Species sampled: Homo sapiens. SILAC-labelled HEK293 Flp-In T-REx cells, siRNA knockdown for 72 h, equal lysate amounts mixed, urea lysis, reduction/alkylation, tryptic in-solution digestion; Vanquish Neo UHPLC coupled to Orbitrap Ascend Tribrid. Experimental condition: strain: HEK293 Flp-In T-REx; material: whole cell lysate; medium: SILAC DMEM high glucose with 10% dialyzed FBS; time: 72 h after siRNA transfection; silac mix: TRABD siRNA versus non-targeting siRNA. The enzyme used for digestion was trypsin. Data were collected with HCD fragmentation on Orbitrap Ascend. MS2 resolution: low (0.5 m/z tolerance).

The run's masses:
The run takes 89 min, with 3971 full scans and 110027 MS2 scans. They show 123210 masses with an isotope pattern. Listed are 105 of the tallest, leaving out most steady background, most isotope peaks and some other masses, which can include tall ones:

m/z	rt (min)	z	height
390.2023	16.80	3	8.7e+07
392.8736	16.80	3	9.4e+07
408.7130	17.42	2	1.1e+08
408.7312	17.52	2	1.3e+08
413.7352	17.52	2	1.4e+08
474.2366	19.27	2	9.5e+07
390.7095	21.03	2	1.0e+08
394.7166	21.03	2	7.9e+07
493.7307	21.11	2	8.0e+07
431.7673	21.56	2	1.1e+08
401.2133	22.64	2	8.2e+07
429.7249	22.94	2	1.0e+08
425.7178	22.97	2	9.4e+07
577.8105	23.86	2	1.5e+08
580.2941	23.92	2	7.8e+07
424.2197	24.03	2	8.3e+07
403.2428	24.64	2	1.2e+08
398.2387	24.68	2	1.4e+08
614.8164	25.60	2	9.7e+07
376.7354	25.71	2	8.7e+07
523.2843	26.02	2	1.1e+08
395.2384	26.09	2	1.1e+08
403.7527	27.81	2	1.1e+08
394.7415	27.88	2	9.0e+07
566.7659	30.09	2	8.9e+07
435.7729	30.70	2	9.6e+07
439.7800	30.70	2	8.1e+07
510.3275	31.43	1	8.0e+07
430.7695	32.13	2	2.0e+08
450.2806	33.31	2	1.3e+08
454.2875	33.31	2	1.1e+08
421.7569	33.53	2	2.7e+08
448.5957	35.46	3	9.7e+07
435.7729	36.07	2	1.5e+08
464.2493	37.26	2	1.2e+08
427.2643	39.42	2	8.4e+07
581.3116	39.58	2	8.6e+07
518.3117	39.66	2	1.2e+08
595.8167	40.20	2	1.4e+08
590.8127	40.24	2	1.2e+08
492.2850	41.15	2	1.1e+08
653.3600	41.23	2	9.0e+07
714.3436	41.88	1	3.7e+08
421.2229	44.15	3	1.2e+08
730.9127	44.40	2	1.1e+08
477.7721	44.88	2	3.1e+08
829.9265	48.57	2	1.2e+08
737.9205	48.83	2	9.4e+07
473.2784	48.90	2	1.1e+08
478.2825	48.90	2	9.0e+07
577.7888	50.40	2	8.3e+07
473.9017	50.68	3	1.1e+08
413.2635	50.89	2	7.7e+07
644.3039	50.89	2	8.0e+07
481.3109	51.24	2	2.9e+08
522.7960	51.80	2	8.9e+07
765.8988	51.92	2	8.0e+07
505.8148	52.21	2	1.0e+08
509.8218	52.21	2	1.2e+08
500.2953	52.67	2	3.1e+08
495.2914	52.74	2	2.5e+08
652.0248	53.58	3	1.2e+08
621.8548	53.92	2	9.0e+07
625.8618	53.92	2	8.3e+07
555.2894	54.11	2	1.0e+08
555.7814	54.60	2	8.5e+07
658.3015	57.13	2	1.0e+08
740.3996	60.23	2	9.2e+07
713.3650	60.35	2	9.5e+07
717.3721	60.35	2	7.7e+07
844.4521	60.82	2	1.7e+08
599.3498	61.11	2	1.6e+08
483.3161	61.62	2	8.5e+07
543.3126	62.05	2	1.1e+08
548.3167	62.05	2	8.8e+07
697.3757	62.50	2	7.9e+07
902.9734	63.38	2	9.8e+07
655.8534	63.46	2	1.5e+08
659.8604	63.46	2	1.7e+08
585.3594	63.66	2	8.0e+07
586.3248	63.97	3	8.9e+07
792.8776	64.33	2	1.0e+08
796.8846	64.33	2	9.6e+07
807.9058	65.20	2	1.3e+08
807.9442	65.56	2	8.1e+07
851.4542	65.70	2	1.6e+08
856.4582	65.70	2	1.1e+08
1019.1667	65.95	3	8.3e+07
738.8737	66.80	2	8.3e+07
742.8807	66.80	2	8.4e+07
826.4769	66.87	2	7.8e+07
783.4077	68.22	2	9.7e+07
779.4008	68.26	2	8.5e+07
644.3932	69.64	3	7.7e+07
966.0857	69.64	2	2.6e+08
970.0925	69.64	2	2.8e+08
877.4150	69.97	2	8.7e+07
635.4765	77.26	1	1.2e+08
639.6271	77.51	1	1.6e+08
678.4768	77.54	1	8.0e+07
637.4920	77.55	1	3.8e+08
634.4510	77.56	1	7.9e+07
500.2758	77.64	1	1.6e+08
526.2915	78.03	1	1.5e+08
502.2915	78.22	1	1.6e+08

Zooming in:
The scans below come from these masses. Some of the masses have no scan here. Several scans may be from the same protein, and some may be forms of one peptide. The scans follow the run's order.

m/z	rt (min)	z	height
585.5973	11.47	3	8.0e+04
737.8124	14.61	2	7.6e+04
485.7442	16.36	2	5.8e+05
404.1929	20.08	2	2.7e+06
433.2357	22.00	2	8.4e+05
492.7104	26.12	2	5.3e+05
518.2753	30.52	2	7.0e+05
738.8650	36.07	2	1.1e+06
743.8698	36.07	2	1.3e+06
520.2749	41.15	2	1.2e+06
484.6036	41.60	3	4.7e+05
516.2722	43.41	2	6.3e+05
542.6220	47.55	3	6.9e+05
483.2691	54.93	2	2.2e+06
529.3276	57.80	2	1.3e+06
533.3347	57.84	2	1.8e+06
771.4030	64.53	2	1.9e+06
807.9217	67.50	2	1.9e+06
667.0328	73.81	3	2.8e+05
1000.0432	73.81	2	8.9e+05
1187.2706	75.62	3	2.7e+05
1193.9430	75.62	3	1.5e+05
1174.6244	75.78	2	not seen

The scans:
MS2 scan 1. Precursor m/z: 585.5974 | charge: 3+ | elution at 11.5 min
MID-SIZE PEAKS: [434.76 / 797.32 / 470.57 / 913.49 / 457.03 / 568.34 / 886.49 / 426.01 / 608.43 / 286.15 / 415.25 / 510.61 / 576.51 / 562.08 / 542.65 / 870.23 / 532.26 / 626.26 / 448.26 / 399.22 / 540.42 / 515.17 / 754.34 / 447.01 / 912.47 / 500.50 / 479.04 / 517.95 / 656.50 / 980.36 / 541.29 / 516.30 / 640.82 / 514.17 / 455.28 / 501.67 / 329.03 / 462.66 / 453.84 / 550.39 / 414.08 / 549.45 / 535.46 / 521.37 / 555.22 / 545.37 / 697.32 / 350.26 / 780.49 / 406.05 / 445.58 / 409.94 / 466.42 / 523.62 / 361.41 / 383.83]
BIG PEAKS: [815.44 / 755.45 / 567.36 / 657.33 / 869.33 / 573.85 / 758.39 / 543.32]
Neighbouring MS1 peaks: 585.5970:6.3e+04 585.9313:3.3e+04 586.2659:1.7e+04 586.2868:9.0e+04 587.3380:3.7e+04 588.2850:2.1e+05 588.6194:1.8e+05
Explained peaks: {"286.15": "y2", "415.25": "y3", "543.32": "y4", "657.33": "y5", "758.39": "y6", "815.44": "y7", "886.49": "y8", "626.26": "b6", "755.45": "b7", "869.33": "b8", "470.57": "b9++", "870.23": "b8 13C"}
Interpretation: EGR(+10)GESENAGTNQETR(+10)
Match confidence: secure

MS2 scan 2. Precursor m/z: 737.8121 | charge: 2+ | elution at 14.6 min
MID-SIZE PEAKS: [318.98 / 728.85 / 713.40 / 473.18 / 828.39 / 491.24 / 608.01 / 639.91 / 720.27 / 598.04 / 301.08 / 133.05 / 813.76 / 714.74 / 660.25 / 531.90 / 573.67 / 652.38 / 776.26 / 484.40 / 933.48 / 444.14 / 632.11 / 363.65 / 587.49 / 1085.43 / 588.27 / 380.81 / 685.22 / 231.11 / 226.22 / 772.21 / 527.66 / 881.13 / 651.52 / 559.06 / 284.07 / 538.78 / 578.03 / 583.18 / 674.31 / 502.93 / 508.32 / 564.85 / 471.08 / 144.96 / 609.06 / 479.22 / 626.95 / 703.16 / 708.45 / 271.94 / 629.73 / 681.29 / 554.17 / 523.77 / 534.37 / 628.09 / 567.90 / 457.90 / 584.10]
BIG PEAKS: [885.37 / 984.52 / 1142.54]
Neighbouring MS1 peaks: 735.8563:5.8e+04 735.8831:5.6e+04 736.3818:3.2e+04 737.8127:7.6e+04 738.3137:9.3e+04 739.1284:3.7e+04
Explained peaks: {"226.22": "y2", "713.40": "y6", "828.39": "y7", "885.37": "y8", "984.52": "y9", "1085.43": "y10", "1142.54": "y11", "491.24": "b5", "473.18": "b5-H2O", "728.85": "prec-H2O++"}
Interpretation: ATC(cam)GTVGDDNEEAK(+8)
Match confidence: secure

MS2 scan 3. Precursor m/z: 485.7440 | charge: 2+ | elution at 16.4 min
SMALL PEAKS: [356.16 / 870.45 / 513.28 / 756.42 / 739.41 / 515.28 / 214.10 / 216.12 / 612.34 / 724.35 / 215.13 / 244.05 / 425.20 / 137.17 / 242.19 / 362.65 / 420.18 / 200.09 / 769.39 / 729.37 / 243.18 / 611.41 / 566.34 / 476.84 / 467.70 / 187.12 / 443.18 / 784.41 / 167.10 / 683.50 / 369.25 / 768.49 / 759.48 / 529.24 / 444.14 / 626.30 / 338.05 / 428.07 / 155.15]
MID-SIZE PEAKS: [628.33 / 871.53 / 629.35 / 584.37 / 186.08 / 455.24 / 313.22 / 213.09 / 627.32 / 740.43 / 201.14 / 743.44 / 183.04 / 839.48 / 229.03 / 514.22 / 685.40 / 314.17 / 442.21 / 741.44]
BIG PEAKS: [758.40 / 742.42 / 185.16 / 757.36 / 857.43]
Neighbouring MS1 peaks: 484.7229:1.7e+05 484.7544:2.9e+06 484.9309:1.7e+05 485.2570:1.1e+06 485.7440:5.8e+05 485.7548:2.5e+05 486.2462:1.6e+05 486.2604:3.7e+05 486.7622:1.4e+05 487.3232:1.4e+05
Explained peaks: {"185.16": "y1", "242.19": "y2", "356.16": "y3", "455.24": "y4", "584.37": "y5", "685.40": "y6", "742.42": "y7", "857.43": "y8", "229.03": "b2", "729.37": "b7", "167.10": "y1-H2O", "566.34": "y5-H2O", "724.35": "y7-H2O", "839.48": "y8-H2O", "369.25": "b4-H2O", "769.39": "b8-NH3", "201.14": "a2", "758.40": "a8", "743.44": "y7 13C"}
Interpretation: LDGTEVNGR(+10)
Match confidence: secure

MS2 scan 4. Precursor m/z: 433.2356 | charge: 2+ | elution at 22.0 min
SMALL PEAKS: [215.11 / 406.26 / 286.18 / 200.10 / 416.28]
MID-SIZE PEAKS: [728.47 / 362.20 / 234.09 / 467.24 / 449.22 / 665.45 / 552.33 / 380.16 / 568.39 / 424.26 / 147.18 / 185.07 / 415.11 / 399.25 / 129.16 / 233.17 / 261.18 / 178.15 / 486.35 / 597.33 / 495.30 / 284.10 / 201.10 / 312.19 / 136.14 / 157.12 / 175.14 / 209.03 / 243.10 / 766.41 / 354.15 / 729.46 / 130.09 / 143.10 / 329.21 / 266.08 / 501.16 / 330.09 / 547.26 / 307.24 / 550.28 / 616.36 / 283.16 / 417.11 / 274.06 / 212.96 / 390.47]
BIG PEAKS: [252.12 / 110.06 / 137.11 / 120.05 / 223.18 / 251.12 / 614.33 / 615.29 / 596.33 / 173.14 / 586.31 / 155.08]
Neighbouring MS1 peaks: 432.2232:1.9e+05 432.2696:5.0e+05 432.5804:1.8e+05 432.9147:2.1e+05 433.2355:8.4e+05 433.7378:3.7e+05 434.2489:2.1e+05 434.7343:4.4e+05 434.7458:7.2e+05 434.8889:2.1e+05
Explained peaks: {"155.08": "y1", "252.12": "y2", "399.25": "y3", "486.35": "y4", "615.29": "y5", "728.47": "y6", "251.12": "b2", "380.16": "b3", "467.24": "b4", "614.33": "b5", "137.11": "y1-H2O", "233.17": "b2-H2O", "362.20": "b3-H2O", "449.22": "b4-H2O", "223.18": "a2", "424.26": "prec-H2O++", "120.05": "imm(F)", "616.36": "y5 13C", "729.46": "y6 13C"}
Interpretation: HLESFPK(+8)
Match confidence: secure

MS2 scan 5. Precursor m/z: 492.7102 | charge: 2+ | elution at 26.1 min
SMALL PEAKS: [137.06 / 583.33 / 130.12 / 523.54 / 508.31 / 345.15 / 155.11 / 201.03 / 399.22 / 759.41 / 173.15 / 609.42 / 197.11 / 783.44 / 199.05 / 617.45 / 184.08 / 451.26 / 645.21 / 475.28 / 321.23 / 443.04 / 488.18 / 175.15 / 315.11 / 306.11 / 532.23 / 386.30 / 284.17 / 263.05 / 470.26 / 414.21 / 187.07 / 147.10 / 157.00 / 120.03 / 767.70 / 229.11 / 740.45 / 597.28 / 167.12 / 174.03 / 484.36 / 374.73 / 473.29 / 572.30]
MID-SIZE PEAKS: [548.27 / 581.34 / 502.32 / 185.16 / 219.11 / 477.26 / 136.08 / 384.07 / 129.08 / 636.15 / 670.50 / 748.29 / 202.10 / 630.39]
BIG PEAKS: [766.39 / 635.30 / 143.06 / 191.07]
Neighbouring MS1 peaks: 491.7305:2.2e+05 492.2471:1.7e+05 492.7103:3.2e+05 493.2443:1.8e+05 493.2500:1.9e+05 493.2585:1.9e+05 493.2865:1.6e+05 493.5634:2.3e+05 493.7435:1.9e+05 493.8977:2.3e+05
Explained peaks: {"185.16": "y1", "477.26": "y3", "548.27": "y4", "635.30": "y5", "766.39": "y6", "219.11": "b2", "508.31": "b5", "167.12": "y1-H2O", "748.29": "y6-H2O", "201.03": "b2-H2O", "202.10": "b2-NH3", "191.07": "a2", "136.08": "imm(Y)", "636.15": "y5 13C"}
Interpretation: SMMSAYER(+10)
Match confidence: secure

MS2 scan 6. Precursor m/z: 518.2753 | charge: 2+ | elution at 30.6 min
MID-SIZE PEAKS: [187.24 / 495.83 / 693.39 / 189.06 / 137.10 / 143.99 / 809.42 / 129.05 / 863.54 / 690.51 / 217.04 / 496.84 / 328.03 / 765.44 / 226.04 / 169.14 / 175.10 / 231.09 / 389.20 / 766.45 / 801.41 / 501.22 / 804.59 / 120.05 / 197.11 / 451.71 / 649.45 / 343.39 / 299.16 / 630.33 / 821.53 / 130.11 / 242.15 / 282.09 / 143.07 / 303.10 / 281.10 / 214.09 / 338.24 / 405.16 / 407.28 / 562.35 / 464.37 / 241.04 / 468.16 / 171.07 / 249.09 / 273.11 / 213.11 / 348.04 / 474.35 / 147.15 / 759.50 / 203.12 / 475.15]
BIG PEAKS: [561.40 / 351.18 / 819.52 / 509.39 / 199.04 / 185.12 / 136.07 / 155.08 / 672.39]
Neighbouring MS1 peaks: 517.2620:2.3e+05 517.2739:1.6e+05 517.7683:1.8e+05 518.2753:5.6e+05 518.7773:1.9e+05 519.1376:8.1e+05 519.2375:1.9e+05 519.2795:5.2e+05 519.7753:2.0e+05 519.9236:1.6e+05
Explained peaks: {"155.08": "y1", "351.18": "y3", "464.37": "y4", "561.40": "y5", "690.51": "y6", "819.52": "y7", "217.04": "b2", "801.41": "y7-H2O", "199.04": "b2-H2O", "328.03": "b3-H2O", "189.06": "a2", "509.39": "prec-H2O++", "562.35": "y5 13C"}
Interpretation: DTEEPLPVK(+8)
Match confidence: secure

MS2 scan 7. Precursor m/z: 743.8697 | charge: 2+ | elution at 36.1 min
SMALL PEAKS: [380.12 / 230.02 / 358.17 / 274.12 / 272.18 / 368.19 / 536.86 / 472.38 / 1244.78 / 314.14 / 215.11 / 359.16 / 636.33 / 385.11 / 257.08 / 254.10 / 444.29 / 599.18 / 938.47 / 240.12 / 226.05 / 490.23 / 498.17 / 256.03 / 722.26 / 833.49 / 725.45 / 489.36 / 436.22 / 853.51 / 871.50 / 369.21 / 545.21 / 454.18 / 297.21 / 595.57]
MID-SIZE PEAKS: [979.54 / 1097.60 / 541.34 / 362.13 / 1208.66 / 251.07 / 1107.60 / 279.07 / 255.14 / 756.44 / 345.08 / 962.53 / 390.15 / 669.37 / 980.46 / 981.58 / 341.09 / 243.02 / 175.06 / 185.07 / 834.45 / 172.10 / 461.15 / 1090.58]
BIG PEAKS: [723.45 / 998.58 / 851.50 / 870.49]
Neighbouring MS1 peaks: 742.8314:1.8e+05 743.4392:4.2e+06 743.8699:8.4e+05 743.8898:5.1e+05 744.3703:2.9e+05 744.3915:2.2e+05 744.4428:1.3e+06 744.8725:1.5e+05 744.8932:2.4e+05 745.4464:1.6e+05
Explained peaks: {"185.07": "y1", "498.17": "y4", "723.45": "y6", "851.50": "y7", "979.54": "y8", "1107.60": "y9", "1208.66": "y10", "279.07": "b2", "380.12": "b3", "636.33": "b5", "834.45": "y7-NH3", "962.53": "y8-NH3", "1090.58": "y9-NH3", "669.37": "y11-H2O++", "362.13": "b3-H2O", "490.23": "b4-H2O", "251.07": "a2", "980.46": "y8 13C"}
Interpretation: MFTQQQPQELAR(+10)
Match confidence: secure

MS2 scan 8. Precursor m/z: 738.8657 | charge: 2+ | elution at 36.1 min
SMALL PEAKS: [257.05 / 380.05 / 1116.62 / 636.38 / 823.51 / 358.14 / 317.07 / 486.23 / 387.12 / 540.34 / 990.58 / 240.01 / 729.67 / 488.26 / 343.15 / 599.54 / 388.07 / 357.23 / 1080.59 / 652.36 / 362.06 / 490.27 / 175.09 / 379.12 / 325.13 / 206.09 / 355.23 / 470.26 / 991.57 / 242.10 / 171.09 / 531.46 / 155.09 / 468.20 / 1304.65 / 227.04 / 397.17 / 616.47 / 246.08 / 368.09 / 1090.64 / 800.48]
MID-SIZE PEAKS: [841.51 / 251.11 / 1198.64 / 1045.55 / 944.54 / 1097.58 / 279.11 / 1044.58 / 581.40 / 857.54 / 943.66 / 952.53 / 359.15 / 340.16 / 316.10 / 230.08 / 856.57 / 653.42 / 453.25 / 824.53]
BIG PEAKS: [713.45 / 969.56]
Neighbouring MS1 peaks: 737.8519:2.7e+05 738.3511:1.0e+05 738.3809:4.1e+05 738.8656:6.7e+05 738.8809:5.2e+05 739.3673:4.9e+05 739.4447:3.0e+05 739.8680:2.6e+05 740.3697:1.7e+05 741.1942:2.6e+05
Against scan 7, this peptide measures about 10.01 Da lighter. Shared peaks include scan 7's b2, b3 and b5. Moved by the same mass: scan 7's y1 to 175.09, y4 to 488.26, y6 to 713.45, y7 to 841.51, y8 to 969.56.
Explained peaks: {"175.09": "y1", "246.08": "y2", "359.15": "y3", "488.26": "y4", "616.47": "y5", "713.45": "y6", "357.23": "y6++", "841.51": "y7", "969.56": "y8", "1097.58": "y9", "1198.64": "y10", "279.11": "b2", "380.05": "b3", "636.38": "b5", "470.26": "y4-H2O", "823.51": "y7-H2O", "824.53": "y7-NH3", "952.53": "y8-NH3", "1080.59": "y9-NH3", "490.27": "b4-H2O", "251.11": "a2"}
Interpretation: MFTQQQPQELAR
Match confidence: secure

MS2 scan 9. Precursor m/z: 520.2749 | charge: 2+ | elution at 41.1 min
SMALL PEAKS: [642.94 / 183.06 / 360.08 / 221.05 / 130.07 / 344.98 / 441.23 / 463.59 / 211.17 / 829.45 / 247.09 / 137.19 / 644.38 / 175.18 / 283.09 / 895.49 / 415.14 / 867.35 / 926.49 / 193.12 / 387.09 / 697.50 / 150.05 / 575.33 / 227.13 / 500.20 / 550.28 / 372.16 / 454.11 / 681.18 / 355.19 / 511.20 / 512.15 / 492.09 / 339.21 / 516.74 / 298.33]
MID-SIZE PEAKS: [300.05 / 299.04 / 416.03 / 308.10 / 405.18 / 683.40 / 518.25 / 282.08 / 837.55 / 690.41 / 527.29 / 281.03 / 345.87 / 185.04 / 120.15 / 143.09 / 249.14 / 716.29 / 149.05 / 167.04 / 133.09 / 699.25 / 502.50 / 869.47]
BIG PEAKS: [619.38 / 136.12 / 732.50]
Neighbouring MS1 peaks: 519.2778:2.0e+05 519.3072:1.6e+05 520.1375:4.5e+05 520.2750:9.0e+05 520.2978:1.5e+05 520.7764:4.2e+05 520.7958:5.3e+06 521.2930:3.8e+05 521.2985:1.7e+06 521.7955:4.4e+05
Explained peaks: {"185.04": "y1", "405.18": "y3", "518.25": "y4", "619.38": "y5", "732.50": "y6", "895.49": "y7", "308.10": "b3", "167.04": "y1-H2O", "387.09": "y3-H2O", "511.20": "prec-H2O++", "136.12": "imm(Y)"}
Interpretation: SGYITIGYR(+10)
Match confidence: secure

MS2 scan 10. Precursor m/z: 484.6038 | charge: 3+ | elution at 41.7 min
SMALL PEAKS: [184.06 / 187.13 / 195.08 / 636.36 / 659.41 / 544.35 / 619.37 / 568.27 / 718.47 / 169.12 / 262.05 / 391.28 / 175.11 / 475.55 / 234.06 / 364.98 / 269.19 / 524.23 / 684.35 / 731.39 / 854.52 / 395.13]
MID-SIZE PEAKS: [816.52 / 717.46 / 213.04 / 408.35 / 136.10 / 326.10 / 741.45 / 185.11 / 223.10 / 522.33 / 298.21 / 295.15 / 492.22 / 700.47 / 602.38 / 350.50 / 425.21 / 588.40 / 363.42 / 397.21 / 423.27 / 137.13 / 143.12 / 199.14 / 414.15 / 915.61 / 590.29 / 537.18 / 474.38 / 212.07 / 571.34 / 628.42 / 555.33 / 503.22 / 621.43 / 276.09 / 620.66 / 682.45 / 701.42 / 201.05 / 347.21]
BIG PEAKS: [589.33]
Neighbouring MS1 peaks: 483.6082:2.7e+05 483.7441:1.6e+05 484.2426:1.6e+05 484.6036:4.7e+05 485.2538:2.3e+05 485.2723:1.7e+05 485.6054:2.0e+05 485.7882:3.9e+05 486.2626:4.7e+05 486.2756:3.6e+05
Explained peaks: {"185.11": "y1", "298.21": "y2", "492.22": "y4", "589.33": "y5", "295.15": "y5++", "717.46": "y6", "816.52": "y7", "915.61": "y8", "212.07": "b2", "537.18": "b5", "636.36": "b6", "571.34": "y5-H2O", "195.08": "b2-NH3", "619.37": "b6-NH3", "423.27": "b8-H2O++", "184.06": "a2", "590.29": "y5 13C", "718.47": "y6 13C"}
Interpretation: NPPDIVVQPGHIR(+10)
Match confidence: secure

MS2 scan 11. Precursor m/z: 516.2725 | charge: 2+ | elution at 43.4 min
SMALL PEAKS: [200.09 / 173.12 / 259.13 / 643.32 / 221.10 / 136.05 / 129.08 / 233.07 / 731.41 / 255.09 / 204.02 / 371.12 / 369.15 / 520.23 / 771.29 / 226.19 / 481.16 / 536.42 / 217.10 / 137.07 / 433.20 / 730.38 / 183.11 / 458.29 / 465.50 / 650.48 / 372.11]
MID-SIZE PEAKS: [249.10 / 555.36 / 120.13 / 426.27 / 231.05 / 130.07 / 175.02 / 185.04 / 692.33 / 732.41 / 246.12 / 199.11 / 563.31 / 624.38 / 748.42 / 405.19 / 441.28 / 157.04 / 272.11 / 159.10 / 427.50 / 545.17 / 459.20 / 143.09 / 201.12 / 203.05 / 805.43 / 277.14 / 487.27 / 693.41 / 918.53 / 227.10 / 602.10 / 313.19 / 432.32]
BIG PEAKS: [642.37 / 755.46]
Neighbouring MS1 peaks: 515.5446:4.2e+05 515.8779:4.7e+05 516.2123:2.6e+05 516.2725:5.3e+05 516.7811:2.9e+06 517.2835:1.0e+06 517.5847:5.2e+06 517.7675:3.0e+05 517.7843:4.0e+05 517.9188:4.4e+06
Explained peaks: {"185.04": "y1", "313.19": "y2", "426.27": "y3", "555.36": "y4", "642.37": "y5", "755.46": "y6", "277.14": "b2", "624.38": "y5-H2O", "259.13": "b2-H2O", "459.20": "b4-H2O", "249.10": "a2", "120.13": "imm(F)", "643.32": "y5 13C"}
Interpretation: EFLSELQR(+10)
Match confidence: secure

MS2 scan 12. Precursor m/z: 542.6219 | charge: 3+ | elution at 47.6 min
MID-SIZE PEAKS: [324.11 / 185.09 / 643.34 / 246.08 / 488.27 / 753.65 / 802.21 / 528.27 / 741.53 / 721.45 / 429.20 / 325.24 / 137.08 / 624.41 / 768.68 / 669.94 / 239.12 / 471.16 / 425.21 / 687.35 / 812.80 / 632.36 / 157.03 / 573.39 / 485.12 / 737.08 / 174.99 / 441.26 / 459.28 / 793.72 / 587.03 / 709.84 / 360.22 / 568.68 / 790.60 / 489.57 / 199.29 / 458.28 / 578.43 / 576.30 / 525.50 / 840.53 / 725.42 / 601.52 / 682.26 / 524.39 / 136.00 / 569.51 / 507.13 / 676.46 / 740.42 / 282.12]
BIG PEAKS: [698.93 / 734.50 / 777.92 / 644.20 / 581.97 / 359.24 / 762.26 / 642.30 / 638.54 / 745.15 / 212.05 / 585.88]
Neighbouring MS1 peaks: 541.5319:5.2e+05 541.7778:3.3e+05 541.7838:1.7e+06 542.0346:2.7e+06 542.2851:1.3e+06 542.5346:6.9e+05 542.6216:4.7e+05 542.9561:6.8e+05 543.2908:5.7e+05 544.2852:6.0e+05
Explained peaks: {"185.09": "y1", "624.41": "y4", "528.27": "y8++", "585.88": "y9++", "642.30": "y10++", "698.93": "y11++", "734.50": "y12++", "777.92": "y13++", "212.05": "b3-H2O", "721.45": "y5 or b13++", "136.00": "imm(Y)"}
Interpretation: ASALIDR(+10)PAPYFER(+10)
Match confidence: secure

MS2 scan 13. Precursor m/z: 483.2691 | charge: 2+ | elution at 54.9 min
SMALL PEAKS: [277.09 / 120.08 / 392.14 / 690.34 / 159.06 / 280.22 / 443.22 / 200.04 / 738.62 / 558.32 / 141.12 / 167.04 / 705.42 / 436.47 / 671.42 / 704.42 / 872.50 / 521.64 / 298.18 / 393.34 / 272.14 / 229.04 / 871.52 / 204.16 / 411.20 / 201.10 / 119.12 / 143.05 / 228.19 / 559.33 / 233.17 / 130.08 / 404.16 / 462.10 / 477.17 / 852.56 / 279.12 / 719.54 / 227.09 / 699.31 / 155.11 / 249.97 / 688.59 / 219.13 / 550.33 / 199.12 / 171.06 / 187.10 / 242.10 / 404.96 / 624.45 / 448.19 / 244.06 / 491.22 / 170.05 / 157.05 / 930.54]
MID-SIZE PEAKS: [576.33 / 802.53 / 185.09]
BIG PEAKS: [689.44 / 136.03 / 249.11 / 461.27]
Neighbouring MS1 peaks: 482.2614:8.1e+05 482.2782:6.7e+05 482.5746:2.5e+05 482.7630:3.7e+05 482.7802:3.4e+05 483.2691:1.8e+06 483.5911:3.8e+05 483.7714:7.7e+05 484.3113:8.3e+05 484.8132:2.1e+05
Explained peaks: {"185.09": "y1", "298.18": "y2", "461.27": "y3", "576.33": "y4", "689.44": "y5", "802.53": "y6", "277.09": "b2", "167.04": "y1-H2O", "280.22": "y2-H2O", "443.22": "y3-H2O", "558.32": "y4-H2O", "671.42": "y5-H2O", "249.11": "a2", "462.10": "y3 13C", "690.34": "y5 13C"}
Interpretation: YILDYLR(+10)
Match confidence: secure

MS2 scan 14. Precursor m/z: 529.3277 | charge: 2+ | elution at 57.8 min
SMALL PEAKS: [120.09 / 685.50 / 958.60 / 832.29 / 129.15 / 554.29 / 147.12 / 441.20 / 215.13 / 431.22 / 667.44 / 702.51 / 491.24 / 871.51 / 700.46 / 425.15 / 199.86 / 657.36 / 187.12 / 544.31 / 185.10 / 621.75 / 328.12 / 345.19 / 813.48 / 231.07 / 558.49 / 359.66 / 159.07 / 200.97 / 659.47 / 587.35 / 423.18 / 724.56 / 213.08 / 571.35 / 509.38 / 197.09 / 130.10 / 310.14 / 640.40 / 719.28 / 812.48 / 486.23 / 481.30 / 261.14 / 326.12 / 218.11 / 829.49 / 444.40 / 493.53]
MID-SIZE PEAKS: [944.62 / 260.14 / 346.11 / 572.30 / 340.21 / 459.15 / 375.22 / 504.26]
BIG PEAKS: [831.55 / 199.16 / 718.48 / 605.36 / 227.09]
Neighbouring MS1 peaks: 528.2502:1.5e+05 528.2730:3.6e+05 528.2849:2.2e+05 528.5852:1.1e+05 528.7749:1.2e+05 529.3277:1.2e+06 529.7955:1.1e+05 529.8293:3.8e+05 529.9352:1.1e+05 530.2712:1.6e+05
Explained peaks: {"147.12": "y1", "260.14": "y2", "375.22": "y3", "504.26": "y4", "605.36": "y5", "718.48": "y6", "359.66": "y6++", "831.55": "y7", "944.62": "y8", "227.09": "b2", "340.21": "b3", "554.29": "b5", "129.15": "y1-H2O", "587.35": "y5-H2O", "700.46": "y6-H2O", "813.48": "y7-H2O", "199.16": "a2"}
Interpretation: ILLITEDLK
Match confidence: secure

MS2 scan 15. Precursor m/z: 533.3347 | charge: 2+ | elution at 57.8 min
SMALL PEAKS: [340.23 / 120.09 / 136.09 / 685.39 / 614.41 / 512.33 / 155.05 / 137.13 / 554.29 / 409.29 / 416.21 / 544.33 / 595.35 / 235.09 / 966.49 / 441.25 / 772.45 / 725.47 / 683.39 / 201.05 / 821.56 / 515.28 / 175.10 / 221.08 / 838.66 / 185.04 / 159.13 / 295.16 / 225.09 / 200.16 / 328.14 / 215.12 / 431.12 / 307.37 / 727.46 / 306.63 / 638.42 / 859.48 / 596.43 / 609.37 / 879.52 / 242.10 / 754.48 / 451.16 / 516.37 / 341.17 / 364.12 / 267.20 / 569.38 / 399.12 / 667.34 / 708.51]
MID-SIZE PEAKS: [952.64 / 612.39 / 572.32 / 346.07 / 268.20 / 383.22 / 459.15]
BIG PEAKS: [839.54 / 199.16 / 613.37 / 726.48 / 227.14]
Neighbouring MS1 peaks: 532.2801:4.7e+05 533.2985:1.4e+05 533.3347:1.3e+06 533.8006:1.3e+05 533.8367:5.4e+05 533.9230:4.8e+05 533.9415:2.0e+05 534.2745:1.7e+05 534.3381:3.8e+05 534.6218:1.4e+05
Compared with scan 14, this peptide measures about 8.01 Da heavier. The peaks in common include that scan's b2, b3 and b5. Shifted by that mass: that scan's y1 to 155.05, y2 to 268.20, y3 to 383.22, y4 to 512.33, y5 to 613.37.
Explained peaks: {"155.05": "y1", "268.20": "y2", "383.22": "y3", "512.33": "y4", "613.37": "y5", "726.48": "y6", "839.54": "y7", "952.64": "y8", "227.14": "b2", "340.23": "b3", "554.29": "b5", "683.39": "b6", "595.35": "y5-H2O", "821.56": "y7-H2O", "199.16": "a2", "614.41": "y5 13C", "727.46": "y6 13C"}
Interpretation: ILLITEDLK(+8)
Match confidence: secure

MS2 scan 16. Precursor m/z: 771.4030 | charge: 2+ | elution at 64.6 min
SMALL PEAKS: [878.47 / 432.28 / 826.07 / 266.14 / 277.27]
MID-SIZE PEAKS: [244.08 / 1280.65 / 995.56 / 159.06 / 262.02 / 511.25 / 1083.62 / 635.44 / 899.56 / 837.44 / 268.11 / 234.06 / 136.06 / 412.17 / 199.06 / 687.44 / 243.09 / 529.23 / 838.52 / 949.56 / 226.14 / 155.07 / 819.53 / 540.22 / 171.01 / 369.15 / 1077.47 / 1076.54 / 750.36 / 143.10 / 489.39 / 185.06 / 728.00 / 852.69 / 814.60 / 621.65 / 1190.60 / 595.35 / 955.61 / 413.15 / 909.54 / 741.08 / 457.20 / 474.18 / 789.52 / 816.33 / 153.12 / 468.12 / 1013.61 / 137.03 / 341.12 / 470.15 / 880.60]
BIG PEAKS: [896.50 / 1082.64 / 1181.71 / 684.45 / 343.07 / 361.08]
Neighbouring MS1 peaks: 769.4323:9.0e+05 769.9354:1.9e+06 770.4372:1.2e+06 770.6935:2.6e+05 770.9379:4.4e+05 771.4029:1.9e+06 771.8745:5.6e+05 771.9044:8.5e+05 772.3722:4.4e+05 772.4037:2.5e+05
Explained peaks: {"185.06": "y1", "684.45": "y5", "896.50": "y7", "995.56": "y8", "1082.64": "y9", "1181.71": "y10", "1280.65": "y11", "262.02": "b2", "361.08": "b3", "878.47": "y7-H2O", "244.08": "b2-H2O", "343.07": "b3-H2O", "529.23": "b5-H2O", "234.06": "a2", "432.28": "a4", "159.06": "imm(W)", "1083.62": "y9 13C"}
Interpretation: C(cam)TVVSVPDSLLWR(+10)
Match confidence: secure

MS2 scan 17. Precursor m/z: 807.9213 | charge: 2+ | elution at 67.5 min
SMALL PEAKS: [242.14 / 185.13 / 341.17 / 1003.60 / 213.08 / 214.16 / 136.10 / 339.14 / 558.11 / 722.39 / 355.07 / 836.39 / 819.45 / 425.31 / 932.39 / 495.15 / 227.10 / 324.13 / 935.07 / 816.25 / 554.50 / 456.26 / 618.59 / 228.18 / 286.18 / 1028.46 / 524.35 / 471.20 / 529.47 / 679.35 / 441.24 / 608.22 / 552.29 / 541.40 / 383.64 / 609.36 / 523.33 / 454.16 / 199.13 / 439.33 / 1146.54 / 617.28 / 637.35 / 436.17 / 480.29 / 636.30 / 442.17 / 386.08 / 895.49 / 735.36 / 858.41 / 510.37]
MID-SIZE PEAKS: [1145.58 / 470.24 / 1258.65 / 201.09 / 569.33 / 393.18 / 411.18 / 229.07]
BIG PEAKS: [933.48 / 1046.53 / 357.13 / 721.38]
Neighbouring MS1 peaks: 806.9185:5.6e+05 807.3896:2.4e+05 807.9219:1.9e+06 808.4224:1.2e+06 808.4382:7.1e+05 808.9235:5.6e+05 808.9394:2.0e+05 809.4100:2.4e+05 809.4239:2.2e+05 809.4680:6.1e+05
Explained peaks: {"185.13": "y1", "411.18": "y3", "721.38": "y5", "836.39": "y6", "933.48": "y7", "1046.53": "y8", "1145.58": "y9", "1258.65": "y10", "229.07": "b2", "357.13": "b3", "470.24": "b4", "569.33": "b5", "393.18": "y3-H2O", "1028.46": "y8-H2O", "339.14": "b3-H2O", "552.29": "b5-NH3", "201.09": "a2", "136.10": "imm(Y)", "471.20": "b4 13C", "722.39": "y5 13C", "1146.54": "y9 13C"}
Interpretation: DLQLVLPDYFPER(+10)
Match confidence: secure

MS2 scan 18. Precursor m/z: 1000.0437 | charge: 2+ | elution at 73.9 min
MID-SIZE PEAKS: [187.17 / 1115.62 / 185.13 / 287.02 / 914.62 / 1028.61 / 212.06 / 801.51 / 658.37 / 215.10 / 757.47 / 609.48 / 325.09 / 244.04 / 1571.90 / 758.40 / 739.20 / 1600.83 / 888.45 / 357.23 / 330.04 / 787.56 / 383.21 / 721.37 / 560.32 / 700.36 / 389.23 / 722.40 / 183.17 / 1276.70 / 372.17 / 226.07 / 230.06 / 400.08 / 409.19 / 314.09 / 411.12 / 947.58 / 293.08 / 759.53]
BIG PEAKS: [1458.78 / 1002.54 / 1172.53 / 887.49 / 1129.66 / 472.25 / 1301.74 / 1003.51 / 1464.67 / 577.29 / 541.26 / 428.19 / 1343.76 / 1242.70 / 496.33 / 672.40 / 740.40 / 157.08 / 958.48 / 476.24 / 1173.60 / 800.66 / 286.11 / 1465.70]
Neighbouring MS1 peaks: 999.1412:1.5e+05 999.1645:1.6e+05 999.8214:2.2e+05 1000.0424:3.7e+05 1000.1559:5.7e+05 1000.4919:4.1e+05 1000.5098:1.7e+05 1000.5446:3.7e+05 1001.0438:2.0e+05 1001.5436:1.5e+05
Explained peaks: {"212.06": "y2", "325.09": "y3", "472.25": "y4", "672.40": "y6", "914.62": "y8", "1028.61": "y9", "1129.66": "y10", "1242.70": "y11", "1343.76": "y12", "1458.78": "y13", "1571.90": "y14", "185.13": "b2", "314.09": "b3", "428.19": "b4", "541.26": "b5", "757.47": "b7", "411.12": "b4-NH3", "739.20": "b7-H2O", "740.40": "b7-NH3", "157.08": "a2", "286.11": "a3"}
Interpretation: AIENIDTLTNLESLFLGK(+8)
Match confidence: secure

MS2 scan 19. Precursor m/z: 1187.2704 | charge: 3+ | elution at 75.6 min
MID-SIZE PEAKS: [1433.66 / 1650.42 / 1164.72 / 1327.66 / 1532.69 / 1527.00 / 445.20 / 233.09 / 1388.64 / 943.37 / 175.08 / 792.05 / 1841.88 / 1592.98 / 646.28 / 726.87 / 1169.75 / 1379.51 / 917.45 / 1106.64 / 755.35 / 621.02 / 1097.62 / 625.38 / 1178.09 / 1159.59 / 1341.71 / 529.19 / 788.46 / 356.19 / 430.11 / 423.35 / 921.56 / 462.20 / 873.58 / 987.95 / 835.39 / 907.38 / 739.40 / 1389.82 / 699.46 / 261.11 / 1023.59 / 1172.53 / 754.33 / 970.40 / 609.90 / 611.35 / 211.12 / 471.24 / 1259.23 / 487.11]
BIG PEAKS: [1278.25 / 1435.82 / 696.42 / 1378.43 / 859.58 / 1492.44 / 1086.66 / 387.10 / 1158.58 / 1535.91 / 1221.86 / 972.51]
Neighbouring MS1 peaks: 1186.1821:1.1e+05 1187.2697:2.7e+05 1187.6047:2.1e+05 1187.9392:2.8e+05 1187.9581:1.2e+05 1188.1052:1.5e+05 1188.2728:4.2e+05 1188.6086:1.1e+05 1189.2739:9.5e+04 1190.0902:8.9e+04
Explained peaks: {"175.08": "y1", "387.10": "y3", "696.42": "y6", "859.58": "y7", "430.11": "y7++", "972.51": "y8", "1158.58": "y9", "1433.66": "y11", "1532.69": "y12", "1086.66": "y18++", "1164.72": "y19++", "1221.86": "y20++", "1278.25": "y21++", "1327.66": "y22++", "1378.43": "y23++", "1435.82": "y24++", "1492.44": "y25++", "1535.91": "y26++", "1592.98": "y27++", "1650.42": "y28++", "261.11": "b2", "1388.64": "b12", "792.05": "b14++", "1527.00": "y26-H2O++", "233.09": "a2", "462.20": "a4", "1159.59": "y9 13C", "1389.82": "b12 13C"}
Interpretation: FLDNSLDTVLNRPPGFLQVC(cam)DWLYPLVPDR
Match confidence: secure

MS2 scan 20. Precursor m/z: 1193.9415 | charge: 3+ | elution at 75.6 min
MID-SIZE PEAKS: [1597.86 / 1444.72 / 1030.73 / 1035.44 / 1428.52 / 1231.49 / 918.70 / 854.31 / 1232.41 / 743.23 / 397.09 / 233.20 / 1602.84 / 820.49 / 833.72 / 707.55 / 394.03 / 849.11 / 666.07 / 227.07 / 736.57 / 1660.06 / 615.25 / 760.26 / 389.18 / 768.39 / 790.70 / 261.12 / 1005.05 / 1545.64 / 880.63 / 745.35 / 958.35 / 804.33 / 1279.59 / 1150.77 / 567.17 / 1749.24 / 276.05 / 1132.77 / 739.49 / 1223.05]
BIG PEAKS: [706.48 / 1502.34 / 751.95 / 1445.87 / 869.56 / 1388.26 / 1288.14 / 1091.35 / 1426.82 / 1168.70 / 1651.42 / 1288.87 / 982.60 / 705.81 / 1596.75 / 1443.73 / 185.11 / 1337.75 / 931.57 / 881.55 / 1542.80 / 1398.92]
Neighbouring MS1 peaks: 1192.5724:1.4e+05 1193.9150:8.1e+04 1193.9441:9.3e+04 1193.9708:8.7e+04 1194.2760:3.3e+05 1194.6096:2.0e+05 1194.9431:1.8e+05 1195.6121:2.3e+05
Compared with scan 19, this peptide measures about 20.01 Da heavier. Shared peaks include scan 19's b2. Moved by the same mass, divided by the ion's charge: that scan's y20++ to 1231.49, y21++ to 1288.14, y22++ to 1337.75, y23++ to 1388.26, y24++ to 1445.87.
Explained peaks: {"185.11": "y1", "706.48": "y6", "869.56": "y7", "982.60": "y8", "1168.70": "y9", "1443.73": "y11", "1542.80": "y12", "1091.35": "y18++", "1231.49": "y20++", "1288.14": "y21++", "1337.75": "y22++", "1388.26": "y23++", "1445.87": "y24++", "1502.34": "y25++", "1545.64": "y26++", "1602.84": "y27++", "261.12": "b2", "1150.77": "y9-H2O", "233.20": "a2", "707.55": "y6 13C", "1444.72": "y11 13C"}
Interpretation: FLDNSLDTVLNR(+10)PPGFLQVC(cam)DWLYPLVPDR(+10)
Match confidence: secure

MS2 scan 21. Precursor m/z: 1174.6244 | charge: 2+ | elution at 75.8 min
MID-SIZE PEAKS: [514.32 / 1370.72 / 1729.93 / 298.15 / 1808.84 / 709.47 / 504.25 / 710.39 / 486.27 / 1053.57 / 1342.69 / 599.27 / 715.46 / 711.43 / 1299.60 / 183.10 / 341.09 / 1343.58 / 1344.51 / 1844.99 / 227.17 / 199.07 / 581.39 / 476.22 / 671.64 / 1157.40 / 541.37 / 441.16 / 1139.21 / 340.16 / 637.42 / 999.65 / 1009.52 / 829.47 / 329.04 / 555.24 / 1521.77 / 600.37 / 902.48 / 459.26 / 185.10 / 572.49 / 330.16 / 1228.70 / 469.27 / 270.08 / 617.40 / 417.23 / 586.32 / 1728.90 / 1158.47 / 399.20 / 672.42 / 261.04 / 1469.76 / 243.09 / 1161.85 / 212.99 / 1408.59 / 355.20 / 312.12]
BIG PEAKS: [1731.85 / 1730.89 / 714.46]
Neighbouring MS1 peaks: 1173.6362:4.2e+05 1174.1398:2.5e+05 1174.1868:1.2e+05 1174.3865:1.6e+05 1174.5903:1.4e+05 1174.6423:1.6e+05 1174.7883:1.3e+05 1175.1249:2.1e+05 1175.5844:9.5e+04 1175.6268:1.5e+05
Explained peaks: {"270.08": "y2", "417.23": "y3", "514.32": "y4", "714.46": "y6", "829.47": "y7", "999.65": "y9", "1157.40": "y11", "1228.70": "y12", "1299.60": "y13", "1370.72": "y14", "1469.76": "y15", "1808.84": "y18", "243.09": "b2", "340.16": "b3", "637.42": "b6", "399.20": "y3-H2O", "312.12": "a3", "1053.57": "y10-NH3 or y21++", "715.46": "y6 13C", "1158.47": "y11 13C"}
Interpretation: IEPLSPELVAAASAVADSLPFDK(+8)
Match confidence: secure

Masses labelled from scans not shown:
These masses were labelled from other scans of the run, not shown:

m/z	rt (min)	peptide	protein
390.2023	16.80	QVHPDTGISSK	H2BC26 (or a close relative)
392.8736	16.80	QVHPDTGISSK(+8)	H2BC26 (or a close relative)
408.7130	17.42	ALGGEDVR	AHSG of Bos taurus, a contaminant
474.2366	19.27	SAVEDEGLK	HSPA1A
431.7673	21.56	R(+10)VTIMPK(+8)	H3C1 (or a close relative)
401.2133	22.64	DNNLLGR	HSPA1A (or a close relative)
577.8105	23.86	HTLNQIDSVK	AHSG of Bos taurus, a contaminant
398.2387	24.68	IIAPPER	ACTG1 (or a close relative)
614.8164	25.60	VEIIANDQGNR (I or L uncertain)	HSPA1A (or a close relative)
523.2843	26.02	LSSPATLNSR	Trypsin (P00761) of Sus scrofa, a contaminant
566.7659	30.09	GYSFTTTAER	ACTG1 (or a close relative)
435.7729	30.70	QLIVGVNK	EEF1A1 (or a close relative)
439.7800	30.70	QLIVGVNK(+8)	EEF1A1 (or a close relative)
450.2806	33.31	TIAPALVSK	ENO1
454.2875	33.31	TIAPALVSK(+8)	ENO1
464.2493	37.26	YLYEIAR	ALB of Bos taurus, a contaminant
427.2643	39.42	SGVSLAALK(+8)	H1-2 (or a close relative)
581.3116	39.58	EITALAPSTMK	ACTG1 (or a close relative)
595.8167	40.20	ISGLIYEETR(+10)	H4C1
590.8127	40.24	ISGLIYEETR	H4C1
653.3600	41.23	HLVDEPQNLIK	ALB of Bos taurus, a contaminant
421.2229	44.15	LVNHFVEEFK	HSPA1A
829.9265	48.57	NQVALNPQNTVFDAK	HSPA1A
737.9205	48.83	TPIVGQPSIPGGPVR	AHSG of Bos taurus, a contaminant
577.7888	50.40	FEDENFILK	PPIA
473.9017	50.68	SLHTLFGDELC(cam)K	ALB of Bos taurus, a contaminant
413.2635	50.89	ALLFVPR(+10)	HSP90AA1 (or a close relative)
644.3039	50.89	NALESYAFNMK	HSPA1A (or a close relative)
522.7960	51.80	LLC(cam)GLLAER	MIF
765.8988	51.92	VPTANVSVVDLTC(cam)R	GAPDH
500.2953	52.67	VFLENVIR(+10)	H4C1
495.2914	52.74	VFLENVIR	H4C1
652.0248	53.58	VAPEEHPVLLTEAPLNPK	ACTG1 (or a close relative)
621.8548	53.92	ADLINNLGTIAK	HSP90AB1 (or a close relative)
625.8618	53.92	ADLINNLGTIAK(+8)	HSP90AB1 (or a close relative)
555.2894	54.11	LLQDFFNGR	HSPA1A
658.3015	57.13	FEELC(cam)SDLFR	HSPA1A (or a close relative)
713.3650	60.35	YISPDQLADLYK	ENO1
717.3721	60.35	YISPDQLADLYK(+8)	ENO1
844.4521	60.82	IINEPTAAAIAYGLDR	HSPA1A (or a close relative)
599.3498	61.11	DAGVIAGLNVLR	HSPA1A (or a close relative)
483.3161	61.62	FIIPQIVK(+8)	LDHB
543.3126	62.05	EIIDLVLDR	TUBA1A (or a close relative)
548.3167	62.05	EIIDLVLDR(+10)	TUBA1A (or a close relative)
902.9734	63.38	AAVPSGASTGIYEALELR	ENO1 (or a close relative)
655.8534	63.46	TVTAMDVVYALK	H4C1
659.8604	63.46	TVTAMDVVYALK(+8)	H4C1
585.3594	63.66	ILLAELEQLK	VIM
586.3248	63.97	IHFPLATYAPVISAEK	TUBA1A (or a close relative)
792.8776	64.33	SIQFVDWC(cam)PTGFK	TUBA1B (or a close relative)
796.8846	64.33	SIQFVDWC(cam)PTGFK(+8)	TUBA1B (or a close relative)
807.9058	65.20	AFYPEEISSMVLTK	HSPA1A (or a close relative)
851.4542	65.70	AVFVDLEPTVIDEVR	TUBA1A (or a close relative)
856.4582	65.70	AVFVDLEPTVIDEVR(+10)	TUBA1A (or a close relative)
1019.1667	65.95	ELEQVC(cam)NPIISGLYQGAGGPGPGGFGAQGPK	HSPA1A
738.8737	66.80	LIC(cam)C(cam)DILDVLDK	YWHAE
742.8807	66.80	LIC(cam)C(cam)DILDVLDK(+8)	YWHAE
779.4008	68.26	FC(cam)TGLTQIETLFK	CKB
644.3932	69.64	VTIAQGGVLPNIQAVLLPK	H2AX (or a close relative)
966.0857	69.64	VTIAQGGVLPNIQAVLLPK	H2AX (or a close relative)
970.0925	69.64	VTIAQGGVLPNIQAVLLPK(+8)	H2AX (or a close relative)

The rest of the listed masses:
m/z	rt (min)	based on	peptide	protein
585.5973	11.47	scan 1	EGR(+10)GESENAGTNQETR(+10)	SRSF4
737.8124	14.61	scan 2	ATC(cam)GTVGDDNEEAK(+8)	COIL
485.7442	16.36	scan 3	LDGTEVNGR(+10)	SRSF4
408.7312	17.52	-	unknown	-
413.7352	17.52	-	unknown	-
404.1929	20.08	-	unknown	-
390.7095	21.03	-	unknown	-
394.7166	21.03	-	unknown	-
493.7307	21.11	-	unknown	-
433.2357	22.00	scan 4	HLESFPK(+8)	MRPS31
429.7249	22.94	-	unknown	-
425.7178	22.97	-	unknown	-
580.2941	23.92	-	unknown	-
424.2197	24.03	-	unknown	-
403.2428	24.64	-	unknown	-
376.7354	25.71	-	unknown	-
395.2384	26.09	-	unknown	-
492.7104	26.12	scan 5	SMMSAYER(+10)	SON
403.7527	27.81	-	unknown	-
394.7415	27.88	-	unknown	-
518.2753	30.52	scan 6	DTEEPLPVK(+8)	SON
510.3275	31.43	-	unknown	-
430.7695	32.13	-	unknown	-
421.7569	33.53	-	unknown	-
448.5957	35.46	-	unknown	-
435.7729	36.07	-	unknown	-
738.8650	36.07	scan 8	MFTQQQPQELAR	KCTD12
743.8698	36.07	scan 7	MFTQQQPQELAR(+10)	KCTD12
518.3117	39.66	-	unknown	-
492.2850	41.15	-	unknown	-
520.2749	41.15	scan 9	SGYITIGYR(+10)	KCTD12
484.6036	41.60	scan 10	NPPDIVVQPGHIR(+10)	MPZL1
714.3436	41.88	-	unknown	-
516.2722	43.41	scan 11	EFLSELQR(+10)	SEPTIN8
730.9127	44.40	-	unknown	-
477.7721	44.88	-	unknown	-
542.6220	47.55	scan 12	ASALIDR(+10)PAPYFER(+10)	EPB41L3
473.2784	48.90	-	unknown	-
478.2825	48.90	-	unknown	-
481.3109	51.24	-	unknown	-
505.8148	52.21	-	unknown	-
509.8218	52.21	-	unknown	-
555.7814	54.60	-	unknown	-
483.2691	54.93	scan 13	YILDYLR(+10)	KCTD12 (or a close relative)
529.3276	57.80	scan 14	ILLITEDLK	PPID
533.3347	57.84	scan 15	ILLITEDLK(+8)	PPID
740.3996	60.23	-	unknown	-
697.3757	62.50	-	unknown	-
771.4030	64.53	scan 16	C(cam)TVVSVPDSLLWR(+10)	KCTD12
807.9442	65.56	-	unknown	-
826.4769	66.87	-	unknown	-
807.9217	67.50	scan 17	DLQLVLPDYFPER(+10)	KCTD12
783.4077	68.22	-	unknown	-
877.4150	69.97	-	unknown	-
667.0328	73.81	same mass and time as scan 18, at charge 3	AIENIDTLTNLESLFLGK(+8)	PPP1R7
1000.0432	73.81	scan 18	AIENIDTLTNLESLFLGK(+8)	PPP1R7
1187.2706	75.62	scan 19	FLDNSLDTVLNRPPGFLQVC(cam)DWLYPLVPDR	SPART
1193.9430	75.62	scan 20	FLDNSLDTVLNR(+10)PPGFLQVC(cam)DWLYPLVPDR(+10)	SPART
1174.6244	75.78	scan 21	IEPLSPELVAAASAVADSLPFDK(+8)	MRPS31
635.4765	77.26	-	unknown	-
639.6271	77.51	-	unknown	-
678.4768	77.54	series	likely a PEG-type polymer or detergent, in a series with steps of C2H4O	-
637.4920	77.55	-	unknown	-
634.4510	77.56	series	likely a PEG-type polymer or detergent, in a series with steps of C2H4O	-
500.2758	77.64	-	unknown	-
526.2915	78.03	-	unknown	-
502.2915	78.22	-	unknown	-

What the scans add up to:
- Scans 1 and 3: 2 peptides of Serine/arginine-rich splicing factor 4 (SRSF4, Q08170). These scans cover residues 160-168 and 426-441 of its 494 residues.
- Scans 4 and 21: 2 peptides of Small ribosomal subunit protein mS31 (MRPS31, Q92665). These scans cover residues 148-170 and 337-343 of its 395 residues.
- Scans 5 and 6: 2 peptides of Protein SON (SON, P18583). These scans cover residues 1032-1039 and 1678-1686 of its 2426 residues.
- Scans 7, 8, 9, 13, 16 and 17: 5 peptides of BTB/POZ domain-containing protein KCTD12 (KCTD12, Q96CX2). These scans cover residues 50-74, 91-110 and 207-215 of its 325 residues. 1 of the peptides could also come from a close relative.